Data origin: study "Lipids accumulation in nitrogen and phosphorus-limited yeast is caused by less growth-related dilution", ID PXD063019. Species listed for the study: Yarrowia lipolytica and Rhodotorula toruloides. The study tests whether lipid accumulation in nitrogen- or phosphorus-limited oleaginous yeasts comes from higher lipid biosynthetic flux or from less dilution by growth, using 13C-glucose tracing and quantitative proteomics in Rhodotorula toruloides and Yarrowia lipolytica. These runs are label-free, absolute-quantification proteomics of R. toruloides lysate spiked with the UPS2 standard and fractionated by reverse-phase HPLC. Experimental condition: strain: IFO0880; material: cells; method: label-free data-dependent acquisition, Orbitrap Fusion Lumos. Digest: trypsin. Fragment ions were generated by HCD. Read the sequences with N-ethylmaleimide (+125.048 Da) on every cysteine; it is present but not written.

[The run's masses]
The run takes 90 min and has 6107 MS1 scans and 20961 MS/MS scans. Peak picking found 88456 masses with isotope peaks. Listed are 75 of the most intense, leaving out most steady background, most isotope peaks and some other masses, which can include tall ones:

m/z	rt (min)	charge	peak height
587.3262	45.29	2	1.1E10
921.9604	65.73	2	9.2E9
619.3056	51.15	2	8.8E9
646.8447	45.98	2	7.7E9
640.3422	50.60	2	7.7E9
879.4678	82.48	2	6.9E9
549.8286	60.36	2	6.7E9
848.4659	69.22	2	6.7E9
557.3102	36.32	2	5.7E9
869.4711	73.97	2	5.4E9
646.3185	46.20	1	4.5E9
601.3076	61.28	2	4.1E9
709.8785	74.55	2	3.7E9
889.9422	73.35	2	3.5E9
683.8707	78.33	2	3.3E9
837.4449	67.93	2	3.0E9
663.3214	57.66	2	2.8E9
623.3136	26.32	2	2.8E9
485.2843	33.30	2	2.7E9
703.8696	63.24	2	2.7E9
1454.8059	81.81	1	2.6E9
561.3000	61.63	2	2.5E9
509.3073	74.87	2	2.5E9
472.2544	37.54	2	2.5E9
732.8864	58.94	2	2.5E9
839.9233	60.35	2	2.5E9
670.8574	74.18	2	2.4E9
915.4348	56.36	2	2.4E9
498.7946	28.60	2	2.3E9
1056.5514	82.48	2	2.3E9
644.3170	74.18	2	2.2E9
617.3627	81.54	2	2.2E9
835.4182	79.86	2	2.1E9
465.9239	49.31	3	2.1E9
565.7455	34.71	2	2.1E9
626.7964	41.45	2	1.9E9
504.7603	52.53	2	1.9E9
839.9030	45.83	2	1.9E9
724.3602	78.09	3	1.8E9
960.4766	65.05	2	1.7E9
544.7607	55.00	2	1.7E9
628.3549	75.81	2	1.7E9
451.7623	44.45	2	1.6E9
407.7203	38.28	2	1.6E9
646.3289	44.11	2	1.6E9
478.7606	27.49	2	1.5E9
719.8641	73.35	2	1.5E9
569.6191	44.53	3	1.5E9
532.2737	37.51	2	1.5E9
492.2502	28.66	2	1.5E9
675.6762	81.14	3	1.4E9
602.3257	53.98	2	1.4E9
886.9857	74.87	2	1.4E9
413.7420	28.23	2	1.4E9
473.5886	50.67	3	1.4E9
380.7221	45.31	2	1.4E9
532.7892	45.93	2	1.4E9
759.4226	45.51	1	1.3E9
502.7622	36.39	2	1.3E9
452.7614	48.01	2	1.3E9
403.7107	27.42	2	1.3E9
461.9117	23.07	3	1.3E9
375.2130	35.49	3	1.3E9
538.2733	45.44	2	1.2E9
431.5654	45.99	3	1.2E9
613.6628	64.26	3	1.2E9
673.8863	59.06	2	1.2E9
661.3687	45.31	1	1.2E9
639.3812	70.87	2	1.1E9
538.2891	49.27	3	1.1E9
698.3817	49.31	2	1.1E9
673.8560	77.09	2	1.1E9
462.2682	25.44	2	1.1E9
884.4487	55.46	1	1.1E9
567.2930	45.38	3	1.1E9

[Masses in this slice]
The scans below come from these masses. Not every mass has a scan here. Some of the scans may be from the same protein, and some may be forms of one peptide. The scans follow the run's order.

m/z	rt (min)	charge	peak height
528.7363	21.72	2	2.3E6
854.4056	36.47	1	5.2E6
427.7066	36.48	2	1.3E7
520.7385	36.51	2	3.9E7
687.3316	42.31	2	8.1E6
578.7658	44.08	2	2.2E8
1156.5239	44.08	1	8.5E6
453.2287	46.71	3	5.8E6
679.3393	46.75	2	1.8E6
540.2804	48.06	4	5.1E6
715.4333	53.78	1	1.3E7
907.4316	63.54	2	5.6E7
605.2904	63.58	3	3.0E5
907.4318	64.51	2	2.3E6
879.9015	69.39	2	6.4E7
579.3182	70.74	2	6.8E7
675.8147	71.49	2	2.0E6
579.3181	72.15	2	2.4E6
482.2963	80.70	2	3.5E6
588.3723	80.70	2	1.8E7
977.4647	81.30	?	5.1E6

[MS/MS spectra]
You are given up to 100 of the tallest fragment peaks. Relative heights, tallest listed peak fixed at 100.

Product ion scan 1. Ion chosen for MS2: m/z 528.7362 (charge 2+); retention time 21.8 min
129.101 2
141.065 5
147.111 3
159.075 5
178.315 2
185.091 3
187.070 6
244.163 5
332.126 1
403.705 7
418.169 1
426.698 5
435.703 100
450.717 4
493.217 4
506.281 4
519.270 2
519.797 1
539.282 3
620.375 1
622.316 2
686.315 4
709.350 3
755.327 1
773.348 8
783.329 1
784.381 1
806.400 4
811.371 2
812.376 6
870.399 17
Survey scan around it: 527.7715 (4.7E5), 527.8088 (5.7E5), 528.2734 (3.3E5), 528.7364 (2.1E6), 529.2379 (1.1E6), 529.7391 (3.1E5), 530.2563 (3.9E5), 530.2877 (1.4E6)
Ion assignments:
- y1 +K, 147.111
- y5, 539.282
- y6 +M[Oxidation], 686.315
- y7 +S, 773.348
- y8 +P, 870.399
- y8++, 435.703
- y9++ +D, 493.217
- b2 +AD, 187.070
- y1-H2O, 129.101
- y6-CH4SO, 622.316
- y7-CH4SO, 709.350
- y8-CH4SO, 806.400
- y8-CH4SO++, 403.705
- y8-H2O++, 426.698
- a2, 159.075
- int PS, 185.091
- int PSM[Oxidation], 332.126
Ranked matches: {"ADPSM[Oxidation]SSAFK": "very strong"}

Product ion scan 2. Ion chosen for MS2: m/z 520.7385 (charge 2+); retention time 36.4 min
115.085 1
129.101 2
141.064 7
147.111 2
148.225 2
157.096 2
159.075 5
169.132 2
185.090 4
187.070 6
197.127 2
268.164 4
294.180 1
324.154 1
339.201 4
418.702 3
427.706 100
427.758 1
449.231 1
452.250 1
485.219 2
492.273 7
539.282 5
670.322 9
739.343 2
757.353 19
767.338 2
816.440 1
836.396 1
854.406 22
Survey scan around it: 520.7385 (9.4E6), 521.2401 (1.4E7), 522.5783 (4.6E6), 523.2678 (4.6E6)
Relative to scan 1, this peptide measures about 16.00 Da lighter. Recurring here: scan 1's b2, y1 and y5. Shifted by that mass, divided by the ion's charge: scan 1's y6 to 670.322, y7 to 757.353, y8 to 854.406, y8++ to 427.706, y9++ to 485.219.
Ion assignments:
- y1 +K, 147.111
- y2 +F, 294.180
- y4 +SA, 452.250
- y5 +S, 539.282
- y6 +M, 670.322
- y7 +S, 757.353
- y8 +P, 854.406
- y8++, 427.706
- y9++ +D, 485.219
- b2 +AD, 187.070
- y1-H2O, 129.101
- y7-H2O, 739.343
- y8-H2O, 836.396
- y8-H2O++, 418.702
- a2, 159.075
- int PS-CO, 157.096
- int PS, 185.090
Ranked matches: {"ADPSMSSAFK": "very strong"}

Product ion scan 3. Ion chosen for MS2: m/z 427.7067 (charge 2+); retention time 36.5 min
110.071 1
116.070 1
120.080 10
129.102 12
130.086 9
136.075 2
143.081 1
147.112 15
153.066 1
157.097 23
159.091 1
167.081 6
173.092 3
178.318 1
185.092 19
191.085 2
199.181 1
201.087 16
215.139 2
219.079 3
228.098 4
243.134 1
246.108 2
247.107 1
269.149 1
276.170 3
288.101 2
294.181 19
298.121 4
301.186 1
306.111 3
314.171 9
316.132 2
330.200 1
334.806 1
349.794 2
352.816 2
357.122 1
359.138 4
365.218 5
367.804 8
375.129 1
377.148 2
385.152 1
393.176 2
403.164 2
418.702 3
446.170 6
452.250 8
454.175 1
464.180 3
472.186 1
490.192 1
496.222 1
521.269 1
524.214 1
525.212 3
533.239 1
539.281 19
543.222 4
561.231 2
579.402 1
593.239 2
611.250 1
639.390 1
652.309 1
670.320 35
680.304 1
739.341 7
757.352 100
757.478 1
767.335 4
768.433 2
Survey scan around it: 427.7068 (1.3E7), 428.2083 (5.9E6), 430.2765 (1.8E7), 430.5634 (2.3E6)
Against scan 2, the neutral mass is about 186.06 Da lighter. The two peak together, so the shorter may have broken off the longer in the ion source. Shared peaks include that scan's y1, y2, y4, y5, y6 and y7.
Ion assignments:
- y1 +K, 147.112
- y2 +F, 294.181
- y3 +A, 365.218
- y4 +S, 452.250
- y5 +S, 539.281
- y6 +M, 670.320
- y7 +S, 757.352
- b2 +PS, 185.092
- b3 +M, 316.132
- b4 +S, 403.164
- b5 +S, 490.192
- b6 +A, 561.231
- y1-H2O, 129.102
- y1-NH3, 130.086
- y2-H2O, 276.170
- y5-H2O, 521.269
- y6-H2O, 652.309
- y7-H2O, 739.341
- b2-H2O, 167.081
- b3-H2O, 298.121
- b4-H2O, 385.152
- b5-H2O, 472.186
- b6-H2O, 543.222
- a2, 157.097
- a6, 533.239
- parent-H2O++, 418.702
- int SM-CO, 191.085
- int SM, 219.079
- int SSA-H2O, 228.098
- int SSA, 246.108
- int SMS-H2O, 288.101
- int SMS, 306.111
- int MSSA, 377.148
- int SSAF, 393.176
- immonium F, 120.080
Ranked matches: {"PSMSSAFK": "very strong"}

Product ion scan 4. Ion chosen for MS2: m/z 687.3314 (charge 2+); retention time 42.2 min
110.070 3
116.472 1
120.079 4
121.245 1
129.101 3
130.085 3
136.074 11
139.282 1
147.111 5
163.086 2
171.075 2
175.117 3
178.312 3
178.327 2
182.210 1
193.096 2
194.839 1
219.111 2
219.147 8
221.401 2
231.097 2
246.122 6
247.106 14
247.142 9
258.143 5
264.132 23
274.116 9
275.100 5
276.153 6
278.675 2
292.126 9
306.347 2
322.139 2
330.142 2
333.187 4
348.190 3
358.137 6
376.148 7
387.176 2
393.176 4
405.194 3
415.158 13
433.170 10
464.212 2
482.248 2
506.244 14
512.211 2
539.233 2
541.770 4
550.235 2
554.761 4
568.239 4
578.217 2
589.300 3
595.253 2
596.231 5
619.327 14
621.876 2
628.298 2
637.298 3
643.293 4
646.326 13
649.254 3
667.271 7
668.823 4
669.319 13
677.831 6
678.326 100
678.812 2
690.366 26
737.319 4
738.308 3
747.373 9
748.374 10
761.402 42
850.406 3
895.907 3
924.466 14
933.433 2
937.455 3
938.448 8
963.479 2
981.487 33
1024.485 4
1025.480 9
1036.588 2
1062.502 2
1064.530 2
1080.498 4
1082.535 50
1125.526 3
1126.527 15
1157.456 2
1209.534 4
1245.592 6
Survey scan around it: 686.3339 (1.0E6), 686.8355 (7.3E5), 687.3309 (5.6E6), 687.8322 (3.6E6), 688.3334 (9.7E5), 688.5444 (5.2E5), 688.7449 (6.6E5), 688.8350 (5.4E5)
Ion assignments:
- y1 +K, 147.111
- y2 +E, 276.153
- y3 +E, 405.194
- y4 +T, 506.244
- y5 +L, 619.327
- y6 +A, 690.366
- y7 +A, 761.402
- y8 +Y, 924.466
- y9 +G, 981.487
- y10 +T, 1082.535
- y10++, 541.770
- y11 +Y, 1245.592
- b2 +QY, 292.126
- b3 +T, 393.176
- y1-H2O, 129.101
- y1-NH3, 130.085
- y2-H2O, 258.143
- y9-H2O, 963.479
- y9-H2O++, 482.248
- y10-H2O, 1064.530
- b2-H2O, 274.116
- b2-NH3, 275.100
- b3-NH3, 376.148
- b4-NH3, 433.170
- b5-H2O, 595.253
- b5-NH3, 596.231
- b6-NH3, 667.271
- b7-H2O, 737.319
- b7-NH3, 738.308
- b8-H2O, 850.406
- b10-H2O, 1080.498
- b11-H2O, 1209.534
- a2, 264.132
- parent-H2O++, 678.326
- parent-NH3++, 678.812
- int TE, 231.097
- int YTG, 322.139
- immonium Y, 136.074
Ranked matches: {"QYTGYAALTEEK": "very strong"}

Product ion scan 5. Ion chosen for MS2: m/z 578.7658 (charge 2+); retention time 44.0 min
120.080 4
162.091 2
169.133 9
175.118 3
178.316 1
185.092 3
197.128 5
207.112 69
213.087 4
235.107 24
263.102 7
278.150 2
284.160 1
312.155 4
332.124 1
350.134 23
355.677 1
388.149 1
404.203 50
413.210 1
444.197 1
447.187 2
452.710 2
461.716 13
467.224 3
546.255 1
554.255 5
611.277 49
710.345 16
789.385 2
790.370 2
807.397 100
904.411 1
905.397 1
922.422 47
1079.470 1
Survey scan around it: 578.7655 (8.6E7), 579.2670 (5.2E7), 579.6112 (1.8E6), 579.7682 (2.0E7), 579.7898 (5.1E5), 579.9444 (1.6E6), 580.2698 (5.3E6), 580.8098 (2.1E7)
Ion assignments:
- y1 +R, 175.118
- y3 +YE, 467.224
- y4 +S, 554.255
- y5 +G, 611.277
- y6 +V, 710.345
- y6++, 355.677
- y7 +P, 807.397
- y7++, 404.203
- y8 +D, 922.422
- y8++, 461.716
- b2 +SF, 235.107
- b3 +D, 350.134
- b4 +P, 447.187
- b5 +V, 546.255
- y7-H2O, 789.385
- y7-NH3, 790.370
- y8-H2O, 904.411
- y8-NH3, 905.397
- y8-H2O++, 452.710
- b3-H2O, 332.124
- a2, 207.112
- int PV-CO, 169.133
- int DP-CO, 185.092
- int PV, 197.128
- int DP, 213.087
- int FD, 263.102
- int DPV, 312.155
- immonium F, 120.080
Ranked matches: {"SFDPVGSYER": "very strong"}

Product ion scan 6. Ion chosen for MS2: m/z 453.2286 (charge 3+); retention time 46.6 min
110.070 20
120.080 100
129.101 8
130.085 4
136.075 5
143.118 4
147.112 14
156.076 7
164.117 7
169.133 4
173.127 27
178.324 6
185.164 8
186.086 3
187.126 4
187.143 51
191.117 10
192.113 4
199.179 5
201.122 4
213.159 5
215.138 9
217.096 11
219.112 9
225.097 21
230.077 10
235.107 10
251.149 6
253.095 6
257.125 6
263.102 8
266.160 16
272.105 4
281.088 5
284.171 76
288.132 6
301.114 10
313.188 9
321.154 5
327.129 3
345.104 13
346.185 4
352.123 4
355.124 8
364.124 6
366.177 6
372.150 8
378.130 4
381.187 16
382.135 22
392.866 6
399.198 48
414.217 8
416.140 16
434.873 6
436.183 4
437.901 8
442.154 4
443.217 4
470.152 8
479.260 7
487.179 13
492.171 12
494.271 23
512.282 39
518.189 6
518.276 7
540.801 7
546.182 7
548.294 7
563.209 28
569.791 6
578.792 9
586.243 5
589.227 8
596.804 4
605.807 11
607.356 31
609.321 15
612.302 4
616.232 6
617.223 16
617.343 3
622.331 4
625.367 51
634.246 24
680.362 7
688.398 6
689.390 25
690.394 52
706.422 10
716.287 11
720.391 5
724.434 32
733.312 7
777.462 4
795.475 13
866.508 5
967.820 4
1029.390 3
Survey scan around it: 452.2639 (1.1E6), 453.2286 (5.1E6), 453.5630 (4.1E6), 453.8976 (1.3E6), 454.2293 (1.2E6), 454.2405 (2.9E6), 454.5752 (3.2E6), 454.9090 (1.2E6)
Ion assignments:
- y1 +K, 147.112
- y2 +H, 284.171
- y3 +N[Deamidated], 399.198
- y4 +I, 512.282
- y5 +L, 625.367
- y5++, 313.188
- y6 +V, 724.434
- y7 +A, 795.475
- y8 +A, 866.508
- y10++ +DN, 548.294
- y11++ +D, 605.807
- b2 +FD, 263.102
- b3 +D, 378.130
- b4 +N, 492.171
- b5 +A, 563.209
- b6 +A, 634.246
- b7 +V, 733.312
- y1-H2O, 129.101
- y1-NH3, 130.085
- y2-H2O, 266.160
- y3-H2O, 381.187
- y4-H2O, 494.271
- y11-H2O++, 596.804
- b5-NH3, 546.182
- b6-H2O, 616.232
- b6-NH3, 617.223
- b7-NH3, 716.287
- a2, 235.107
- int VL-CO, 185.164
- int NA, 186.086
- int VL, 213.159
- int N[Deamidated]H-CO, 225.097
- int DN, 230.077
- int N[Deamidated]H, 253.095
- int NAA, 257.125
- int DNA, 301.114
- int DDN, 345.104
- int IN[Deamidated]H, 366.177
- int DNAA, 372.150
- int DDNA, 416.140
- int LIN[Deamidated]H, 479.260
- immonium H, 110.070
- immonium F, 120.080
Ranked matches: {"FDDNAAVLIN[Deamidated]HK": "very strong"}

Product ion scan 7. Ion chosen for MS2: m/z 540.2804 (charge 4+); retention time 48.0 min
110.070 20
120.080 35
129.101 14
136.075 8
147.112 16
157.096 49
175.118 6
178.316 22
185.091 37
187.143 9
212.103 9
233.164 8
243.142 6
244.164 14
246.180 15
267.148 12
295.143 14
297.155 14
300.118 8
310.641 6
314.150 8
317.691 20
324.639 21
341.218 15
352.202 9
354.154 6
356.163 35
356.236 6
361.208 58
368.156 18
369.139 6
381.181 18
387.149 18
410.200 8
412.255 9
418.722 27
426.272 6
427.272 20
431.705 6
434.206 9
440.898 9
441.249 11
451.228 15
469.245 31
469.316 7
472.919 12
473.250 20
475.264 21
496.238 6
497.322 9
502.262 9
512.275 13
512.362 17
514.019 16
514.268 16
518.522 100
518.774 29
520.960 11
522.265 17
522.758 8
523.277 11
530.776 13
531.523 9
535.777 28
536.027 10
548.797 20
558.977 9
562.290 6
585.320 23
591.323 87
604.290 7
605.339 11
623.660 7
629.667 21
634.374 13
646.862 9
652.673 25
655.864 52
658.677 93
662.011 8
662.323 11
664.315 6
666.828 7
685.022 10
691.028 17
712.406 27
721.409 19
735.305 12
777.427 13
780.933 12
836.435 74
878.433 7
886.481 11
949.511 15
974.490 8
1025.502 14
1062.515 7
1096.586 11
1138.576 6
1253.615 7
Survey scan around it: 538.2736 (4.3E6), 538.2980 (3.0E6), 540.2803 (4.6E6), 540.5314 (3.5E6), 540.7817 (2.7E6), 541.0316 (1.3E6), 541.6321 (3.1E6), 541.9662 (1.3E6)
Ion assignments:
- y1 +K, 147.112
- y2 +P, 244.164
- y3 +P, 341.218
- y4 +R, 497.322
- y5 +H, 634.374
- y5++, 317.691
- y6 +S, 721.409
- y6++, 361.208
- y7 +N[Deamidated], 836.435
- y7++, 418.722
- y8 +I, 949.511
- y8++, 475.264
- y9 +F, 1096.586
- y9++, 548.797
- y10++ +I, 605.339
- y11++ +T, 655.864
- y12++ +L, 712.406
- y13++ +H, 780.933
- y13+++, 520.960
- y14+++ +N, 558.977
- y15++ +P, 886.481
- y15+++, 591.323
- y16+++ +D, 629.667
- y17+++ +S, 658.677
- y18+++ +P, 691.028
- y18++++, 518.522
- b2 +SP, 185.091
- b4 +SD, 387.149
- b7 +PNH, 735.305
- b7++, 368.156
- b10 +LTI, 1062.515
- y1-H2O, 129.101
- y6-H2O++, 352.202
- y11-H2O++, 646.862
- b4-H2O, 369.139
- b10-H2O++, 522.758
- a2, 157.096
- parent-H2O++++, 535.777
- parent-NH3++++, 536.027
- int PN, 212.103
- int PSD, 300.118
- immonium H, 110.070
- immonium F, 120.080
- y18++++ M+1, 518.774
Ranked matches: {"SPSDPNHLTIFIN[Deamidated]SHRPPK": "very strong"}

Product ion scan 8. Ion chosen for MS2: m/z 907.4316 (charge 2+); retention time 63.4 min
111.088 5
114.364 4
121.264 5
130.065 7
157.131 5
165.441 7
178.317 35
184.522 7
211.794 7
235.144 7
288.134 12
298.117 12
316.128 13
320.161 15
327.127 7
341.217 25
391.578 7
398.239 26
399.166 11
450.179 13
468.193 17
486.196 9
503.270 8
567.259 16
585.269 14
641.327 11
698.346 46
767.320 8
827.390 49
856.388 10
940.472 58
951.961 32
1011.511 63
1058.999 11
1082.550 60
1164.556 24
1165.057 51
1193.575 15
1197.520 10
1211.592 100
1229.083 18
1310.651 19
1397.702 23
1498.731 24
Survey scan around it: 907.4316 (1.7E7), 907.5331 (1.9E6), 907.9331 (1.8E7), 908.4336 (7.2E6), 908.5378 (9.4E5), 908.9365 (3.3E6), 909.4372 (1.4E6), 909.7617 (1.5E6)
Ion assignments:
- y3 +PPK, 341.217
- y4 +G, 398.239
- y7 +GGE, 641.327
- y8 +G, 698.346
- y9 +E, 827.390
- y10 +I, 940.472
- y11 +A, 1011.511
- y12 +A, 1082.550
- y13 +E, 1211.592
- y14 +V, 1310.651
- y15 +S, 1397.702
- y16 +T, 1498.731
- b2 +EW, 316.128
- y13-H2O, 1193.575
- b2-H2O, 298.117
- b3-H2O, 399.166
- b4-H2O, 486.196
- b5-H2O, 585.269
- b8-H2O, 856.388
- a2, 288.134
Ranked matches: {"EWTSVEAAIEGGGEGPPK": "very strong"}

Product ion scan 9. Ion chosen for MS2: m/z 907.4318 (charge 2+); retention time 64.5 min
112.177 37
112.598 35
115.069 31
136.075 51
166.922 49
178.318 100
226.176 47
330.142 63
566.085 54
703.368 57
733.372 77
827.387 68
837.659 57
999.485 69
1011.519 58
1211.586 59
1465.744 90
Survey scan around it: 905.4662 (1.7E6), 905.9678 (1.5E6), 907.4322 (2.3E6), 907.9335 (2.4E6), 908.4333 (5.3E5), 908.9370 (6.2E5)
Same precursor as scan 8. The peaks in common include that scan's y9, y11 and y13.
Ion assignments:
- y9, 827.387
- y11 +AI, 1011.519
- y13 +EA, 1211.586
Ranked matches: {"EWTSVEAAIEGGGEGPPK": "weak"}

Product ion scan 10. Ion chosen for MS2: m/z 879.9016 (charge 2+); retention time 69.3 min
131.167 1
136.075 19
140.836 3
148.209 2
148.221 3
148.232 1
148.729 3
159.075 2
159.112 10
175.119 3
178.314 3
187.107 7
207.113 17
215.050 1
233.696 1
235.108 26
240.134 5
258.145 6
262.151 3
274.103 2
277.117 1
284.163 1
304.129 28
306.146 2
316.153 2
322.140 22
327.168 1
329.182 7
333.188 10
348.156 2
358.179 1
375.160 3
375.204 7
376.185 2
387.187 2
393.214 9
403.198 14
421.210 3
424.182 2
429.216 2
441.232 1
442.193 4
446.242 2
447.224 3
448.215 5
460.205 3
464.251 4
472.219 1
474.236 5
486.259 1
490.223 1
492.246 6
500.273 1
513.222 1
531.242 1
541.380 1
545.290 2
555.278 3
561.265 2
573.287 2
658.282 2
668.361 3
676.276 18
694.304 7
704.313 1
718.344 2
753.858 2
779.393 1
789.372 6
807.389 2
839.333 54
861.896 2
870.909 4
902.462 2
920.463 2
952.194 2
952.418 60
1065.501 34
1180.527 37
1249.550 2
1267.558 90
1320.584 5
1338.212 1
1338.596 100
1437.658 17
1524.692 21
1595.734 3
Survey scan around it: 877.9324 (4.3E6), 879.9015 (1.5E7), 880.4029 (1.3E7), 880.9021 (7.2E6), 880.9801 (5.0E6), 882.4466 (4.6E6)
Ion assignments:
- y1 +R, 175.119
- y2 +S, 262.151
- y3 +A, 333.188
- y4 +D, 448.215
- y5 +C, 676.276
- y6 +Y, 839.333
- y7 +I, 952.418
- y8 +I, 1065.501
- y9 +D, 1180.527
- y10 +S, 1267.558
- y11 +A, 1338.596
- y12 +V, 1437.658
- y13 +S, 1524.692
- y14 +A, 1595.734
- b2 +YA, 235.108
- b3 +S, 322.140
- b4 +V, 421.210
- b5 +A, 492.246
- b7 +SD, 694.304
- b8 +I, 807.389
- b9 +I, 920.463
- y10-H2O, 1249.550
- y11-H2O, 1320.584
- b3-H2O, 304.129
- b4-H2O, 403.198
- b5-H2O, 474.236
- b6-H2O, 561.265
- b8-H2O, 789.372
- b9-H2O, 902.462
- a2, 207.113
- a4, 393.214
- a5, 464.251
- a8, 779.393
- int AS, 159.075
- int SV-CO, 159.112
- int SV, 187.107
- int ASV-H2O, 240.134
- int ASV, 258.145
- int ASD, 274.103
- int ASVA, 329.182
- int ASDI, 387.187
- immonium Y, 136.075
Ranked matches: {"YASVASDIIYCDASR": "very strong"}

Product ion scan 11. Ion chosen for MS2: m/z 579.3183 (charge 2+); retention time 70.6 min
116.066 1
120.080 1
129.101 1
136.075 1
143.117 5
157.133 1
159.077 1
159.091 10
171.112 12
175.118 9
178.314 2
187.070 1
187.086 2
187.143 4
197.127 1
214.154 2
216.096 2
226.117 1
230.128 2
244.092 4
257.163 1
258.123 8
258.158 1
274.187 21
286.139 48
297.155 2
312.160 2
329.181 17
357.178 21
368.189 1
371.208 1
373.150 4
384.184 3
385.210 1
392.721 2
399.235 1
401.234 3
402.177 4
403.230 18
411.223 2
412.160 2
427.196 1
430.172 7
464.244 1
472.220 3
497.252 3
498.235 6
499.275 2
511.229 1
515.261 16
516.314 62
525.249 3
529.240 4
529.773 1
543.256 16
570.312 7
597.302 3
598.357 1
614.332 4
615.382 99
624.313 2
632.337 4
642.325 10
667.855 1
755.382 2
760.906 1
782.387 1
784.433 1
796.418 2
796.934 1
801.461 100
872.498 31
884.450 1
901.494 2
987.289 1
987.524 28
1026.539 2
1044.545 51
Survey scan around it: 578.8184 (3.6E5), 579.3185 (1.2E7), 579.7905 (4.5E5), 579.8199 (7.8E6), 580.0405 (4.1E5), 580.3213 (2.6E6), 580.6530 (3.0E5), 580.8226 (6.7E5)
Ion assignments:
- y1 +R, 175.118
- y2 +V, 274.187
- y3 +E, 403.230
- y4 +L, 516.314
- y5 +V, 615.382
- y6 +W, 801.461
- y6++, 401.234
- y7 +A, 872.498
- y8 +D, 987.524
- y9 +G, 1044.545
- b2 +LG, 171.112
- b3 +D, 286.139
- b4 +A, 357.178
- b5 +W, 543.256
- b6 +V, 642.325
- b8 +LE, 884.450
- y2-NH3, 257.163
- y5-NH3, 598.357
- y6-NH3, 784.433
- y6-NH3++, 392.721
- y9-H2O, 1026.539
- b5-H2O, 525.249
- b6-H2O, 624.313
- a2, 143.117
- a4, 329.181
- a5, 515.261
- a6, 614.332
- parent-H2O++, 570.312
- int DA-CO, 159.077
- int DA, 187.070
- int AW-CO, 230.128
- int GDA, 244.092
- int AW, 258.123
- int DAW, 373.150
- int GDAW, 430.172
- int DAWV, 472.220
- immonium W, 159.091
Ranked matches: {"LGDAWVLEVR": "very strong"}

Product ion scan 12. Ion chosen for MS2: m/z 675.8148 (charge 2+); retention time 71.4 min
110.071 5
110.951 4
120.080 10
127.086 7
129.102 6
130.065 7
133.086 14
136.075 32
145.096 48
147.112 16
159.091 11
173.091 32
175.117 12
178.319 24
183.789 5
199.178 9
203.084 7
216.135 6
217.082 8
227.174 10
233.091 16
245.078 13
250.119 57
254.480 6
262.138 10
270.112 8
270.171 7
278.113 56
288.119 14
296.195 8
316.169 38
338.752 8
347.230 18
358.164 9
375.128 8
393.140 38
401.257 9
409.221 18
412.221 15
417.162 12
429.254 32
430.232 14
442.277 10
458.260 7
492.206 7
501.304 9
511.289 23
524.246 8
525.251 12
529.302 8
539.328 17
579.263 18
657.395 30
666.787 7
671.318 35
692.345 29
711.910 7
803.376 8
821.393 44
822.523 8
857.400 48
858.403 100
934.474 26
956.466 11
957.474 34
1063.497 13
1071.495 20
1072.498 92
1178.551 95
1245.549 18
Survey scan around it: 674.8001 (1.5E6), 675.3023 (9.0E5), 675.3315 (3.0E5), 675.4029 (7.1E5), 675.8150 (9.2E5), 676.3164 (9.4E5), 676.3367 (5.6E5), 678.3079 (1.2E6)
Ion assignments:
- y1 +K, 147.112
- y2 +D, 262.138
- y4 +WM, 579.263
- y5 +L, 692.345
- y6 +E, 821.393
- y7 +L, 934.474
- y8 +E, 1063.497
- y9 +D, 1178.551
- b2 +TA, 173.091
- b3 +D, 288.119
- b4 +E, 417.162
- y1-H2O, 129.102
- y6-H2O, 803.376
- b3-H2O, 270.112
- b9-H2O, 1071.495
- a2, 145.096
- int DEL, 358.164
- immonium W, 159.091
Ranked matches: {"TADELELWMDK": "very strong"}

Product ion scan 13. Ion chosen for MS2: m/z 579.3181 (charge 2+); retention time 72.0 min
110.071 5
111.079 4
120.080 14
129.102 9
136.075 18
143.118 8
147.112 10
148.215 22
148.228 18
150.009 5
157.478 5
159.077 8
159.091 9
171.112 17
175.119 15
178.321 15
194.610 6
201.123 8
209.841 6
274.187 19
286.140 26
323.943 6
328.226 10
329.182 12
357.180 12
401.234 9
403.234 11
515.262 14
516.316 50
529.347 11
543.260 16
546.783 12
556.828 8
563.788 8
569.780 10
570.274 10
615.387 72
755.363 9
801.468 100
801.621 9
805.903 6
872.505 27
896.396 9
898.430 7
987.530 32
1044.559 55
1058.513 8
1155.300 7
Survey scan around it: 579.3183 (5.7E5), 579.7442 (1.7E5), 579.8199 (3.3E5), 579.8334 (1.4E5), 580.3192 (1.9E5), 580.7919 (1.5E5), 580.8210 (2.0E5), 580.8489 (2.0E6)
Same precursor as scan 11. The peaks in common include that scan's y3, y4, y5, y6, y6++, y7, y8 and y9.
Ion assignments:
- y1 +R, 175.119
- y2 +V, 274.187
- y3 +E, 403.234
- y4 +L, 516.316
- y5 +V, 615.387
- y6 +W, 801.468
- y6++, 401.234
- y7 +A, 872.505
- y8 +D, 987.530
- y9 +G, 1044.559
- b2 +LG, 171.112
- b3 +D, 286.140
- b4 +A, 357.180
- b5 +W, 543.260
- a2, 143.118
- a4, 329.182
- a5, 515.262
- immonium W, 159.091
Ranked matches: {"LGDAWVLEVR": "very strong"}

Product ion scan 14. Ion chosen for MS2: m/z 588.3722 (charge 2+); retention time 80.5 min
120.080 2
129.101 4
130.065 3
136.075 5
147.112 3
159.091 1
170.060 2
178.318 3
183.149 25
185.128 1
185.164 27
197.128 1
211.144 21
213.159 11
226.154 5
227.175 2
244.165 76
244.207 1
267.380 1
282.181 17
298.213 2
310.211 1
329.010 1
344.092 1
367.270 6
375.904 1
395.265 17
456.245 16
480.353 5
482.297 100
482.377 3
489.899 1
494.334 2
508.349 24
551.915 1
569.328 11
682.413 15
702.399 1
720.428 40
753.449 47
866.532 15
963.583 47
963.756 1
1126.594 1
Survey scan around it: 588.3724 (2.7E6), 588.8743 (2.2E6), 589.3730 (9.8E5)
Ion assignments:
- y1 +K, 147.112
- y2 +P, 244.165
- y4 +PD, 456.245
- y5 +L, 569.328
- y6 +I, 682.413
- y7 +A, 753.449
- y8 +L, 866.532
- y9 +P, 963.583
- y9++, 482.297
- b2 +LV, 213.159
- b3 +P, 310.211
- b5 +LA, 494.334
- y1-H2O, 129.101
- y2-H2O, 226.154
- a2, 185.164
- int PL-CO, 183.149
- int LA, 185.128
- int VP, 197.128
- int PL, 211.144
- int IL, 227.175
- int PLA, 282.181
- int LAI, 298.213
- int PLAI, 395.265
- int PLAIL, 508.349
Ranked matches: {"LVPLAILPDPK": "very strong"}

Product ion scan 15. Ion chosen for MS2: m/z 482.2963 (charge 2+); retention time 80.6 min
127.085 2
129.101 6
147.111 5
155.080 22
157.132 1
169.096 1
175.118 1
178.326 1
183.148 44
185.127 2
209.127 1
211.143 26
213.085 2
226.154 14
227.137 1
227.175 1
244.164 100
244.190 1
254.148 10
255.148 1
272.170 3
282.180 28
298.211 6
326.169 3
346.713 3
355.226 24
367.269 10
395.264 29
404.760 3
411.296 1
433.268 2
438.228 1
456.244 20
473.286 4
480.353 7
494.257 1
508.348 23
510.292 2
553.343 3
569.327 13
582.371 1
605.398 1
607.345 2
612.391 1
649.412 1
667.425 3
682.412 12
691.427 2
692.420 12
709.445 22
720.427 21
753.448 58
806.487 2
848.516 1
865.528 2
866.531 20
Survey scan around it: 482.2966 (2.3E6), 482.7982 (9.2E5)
Against scan 14, the neutral mass is about 212.15 Da lighter. The two peak together, so the shorter may have broken off the longer in the ion source. The peaks in common include scan 14's y1, y2, y4, y5, y6, y7 and y8. Shifted by that mass: that scan's b5 to 282.180 (b3 here).
Ion assignments:
- y1 +K, 147.111
- y2 +P, 244.164
- y4 +PD, 456.244
- y5 +L, 569.327
- y6 +I, 682.412
- y7 +A, 753.448
- y8 +L, 866.531
- b2 +PL, 211.143
- b3 +A, 282.180
- b4 +I, 395.264
- b5 +L, 508.348
- b6 +P, 605.398
- b7 +D, 720.427
- y1-H2O, 129.101
- y2-H2O, 226.154
- y2-NH3, 227.137
- y8-H2O, 848.516
- a2, 183.148
- a4, 367.269
- a5, 480.353
- parent-H2O++, 473.286
- int LA-CO, 157.132
- int LA, 185.127
- int PD, 213.085
- int IL, 227.175
- int LAI, 298.211
- int LPD, 326.169
- int LAIL, 411.296
Ranked matches: {"PLAILPDPK": "very strong"}

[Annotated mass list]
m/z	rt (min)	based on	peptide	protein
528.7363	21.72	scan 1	ADPSM[Oxidation]SSAFK	Uncharacterized protein (A0A2T0AHF2)
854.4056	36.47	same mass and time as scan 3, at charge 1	PSMSSAFK	Uncharacterized protein (A0A2T0AHF2)
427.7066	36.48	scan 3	PSMSSAFK	Uncharacterized protein (A0A2T0AHF2)
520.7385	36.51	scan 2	ADPSMSSAFK	Uncharacterized protein (A0A2T0AHF2)
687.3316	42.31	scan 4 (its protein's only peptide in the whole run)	QYTGYAALTEEK	RHTO0S02e11958g1_1 (A0A061APA0) (rests on one peptide)
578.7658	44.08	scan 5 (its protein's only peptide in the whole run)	SFDPVGSYER	RHTO0S12e05578g1_1 (A0A061B9C9) (rests on one peptide)
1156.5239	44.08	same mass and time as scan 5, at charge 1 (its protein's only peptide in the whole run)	SFDPVGSYER	RHTO0S12e05578g1_1 (A0A061B9C9) (rests on one peptide)
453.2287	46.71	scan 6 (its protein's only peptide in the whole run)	FDDNAAVLIN[Deamidated]HK	Large ribosomal subunit protein uL14m (A0A061BEW8) (rests on one peptide)
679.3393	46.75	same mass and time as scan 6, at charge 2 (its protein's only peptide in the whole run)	FDDNAAVLIN[Deamidated]HK	Large ribosomal subunit protein uL14m (A0A061BEW8) (rests on one peptide)
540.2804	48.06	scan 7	SPSDPNHLTIFIN[Deamidated]SHRPPK	FGENESH: predicted gene_6.509 protein (A0A0K3CKI8)
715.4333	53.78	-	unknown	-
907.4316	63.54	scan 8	EWTSVEAAIEGGGEGPPK	BY PROTMAP: gi|342321151|gb|EGU13086.1| Kelch repeat protein [Rhodotorula glutinis ATCC 204091] (A0A0K3CMN8)
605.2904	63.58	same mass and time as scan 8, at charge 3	EWTSVEAAIEGGGEGPPK	BY PROTMAP: gi|342321151|gb|EGU13086.1| Kelch repeat protein [Rhodotorula glutinis ATCC 204091] (A0A0K3CMN8)
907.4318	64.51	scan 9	EWTSVEAAIEGGGEGPPK (uncertain)	BY PROTMAP: gi|342321151|gb|EGU13086.1| Kelch repeat protein [Rhodotorula glutinis ATCC 204091] (A0A0K3CMN8), if the peptide is right
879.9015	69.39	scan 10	YASVASDIIYCDASR	FGENESH: predicted gene_6.509 protein (A0A0K3CKI8)
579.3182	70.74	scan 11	LGDAWVLEVR	BY PROTMAP: gi|342321151|gb|EGU13086.1| Kelch repeat protein [Rhodotorula glutinis ATCC 204091] (A0A0K3CMN8)
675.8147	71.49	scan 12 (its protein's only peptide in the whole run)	TADELELWMDK	PAN2 (rests on one peptide)
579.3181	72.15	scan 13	LGDAWVLEVR	BY PROTMAP: gi|342321151|gb|EGU13086.1| Kelch repeat protein [Rhodotorula glutinis ATCC 204091] (A0A0K3CMN8)
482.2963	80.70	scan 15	PLAILPDPK	DUF1776-domain containing protein (A0A0K3CL31)
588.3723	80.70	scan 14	LVPLAILPDPK	DUF1776-domain containing protein (A0A0K3CL31)
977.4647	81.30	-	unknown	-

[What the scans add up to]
- Scans 1, 2 and 3: 2 peptides of Uncharacterized protein (AAT19DRAFT_8494, A0A2T0AHF2). These scans cover residues 119-128 of its 141 residues.
- Scans 7 and 10: 2 peptides of FGENESH: predicted gene_6.509 protein (FGENESH: predicted gene_6.509, A0A0K3CKI8). These scans cover residues 1297-1315 and 1385-1399 of its 1557 residues.
- Scans 8, 11 and 13: 2 peptides of BY PROTMAP: gi|342321151|gb|EGU13086.1| Kelch repeat protein [Rhodotorula glutinis ATCC 204091] (FGENESH: predicted gene_12.264, A0A0K3CMN8). These scans cover residues 255-272 and 381-390 of its 392 residues. Scan 9 may belong here too.
- Scans 14 and 15: 2 peptides of DUF1776-domain containing protein (FGENESH: predicted gene_7.157, A0A0K3CL31). These scans cover residues 136-146 of its 660 residues.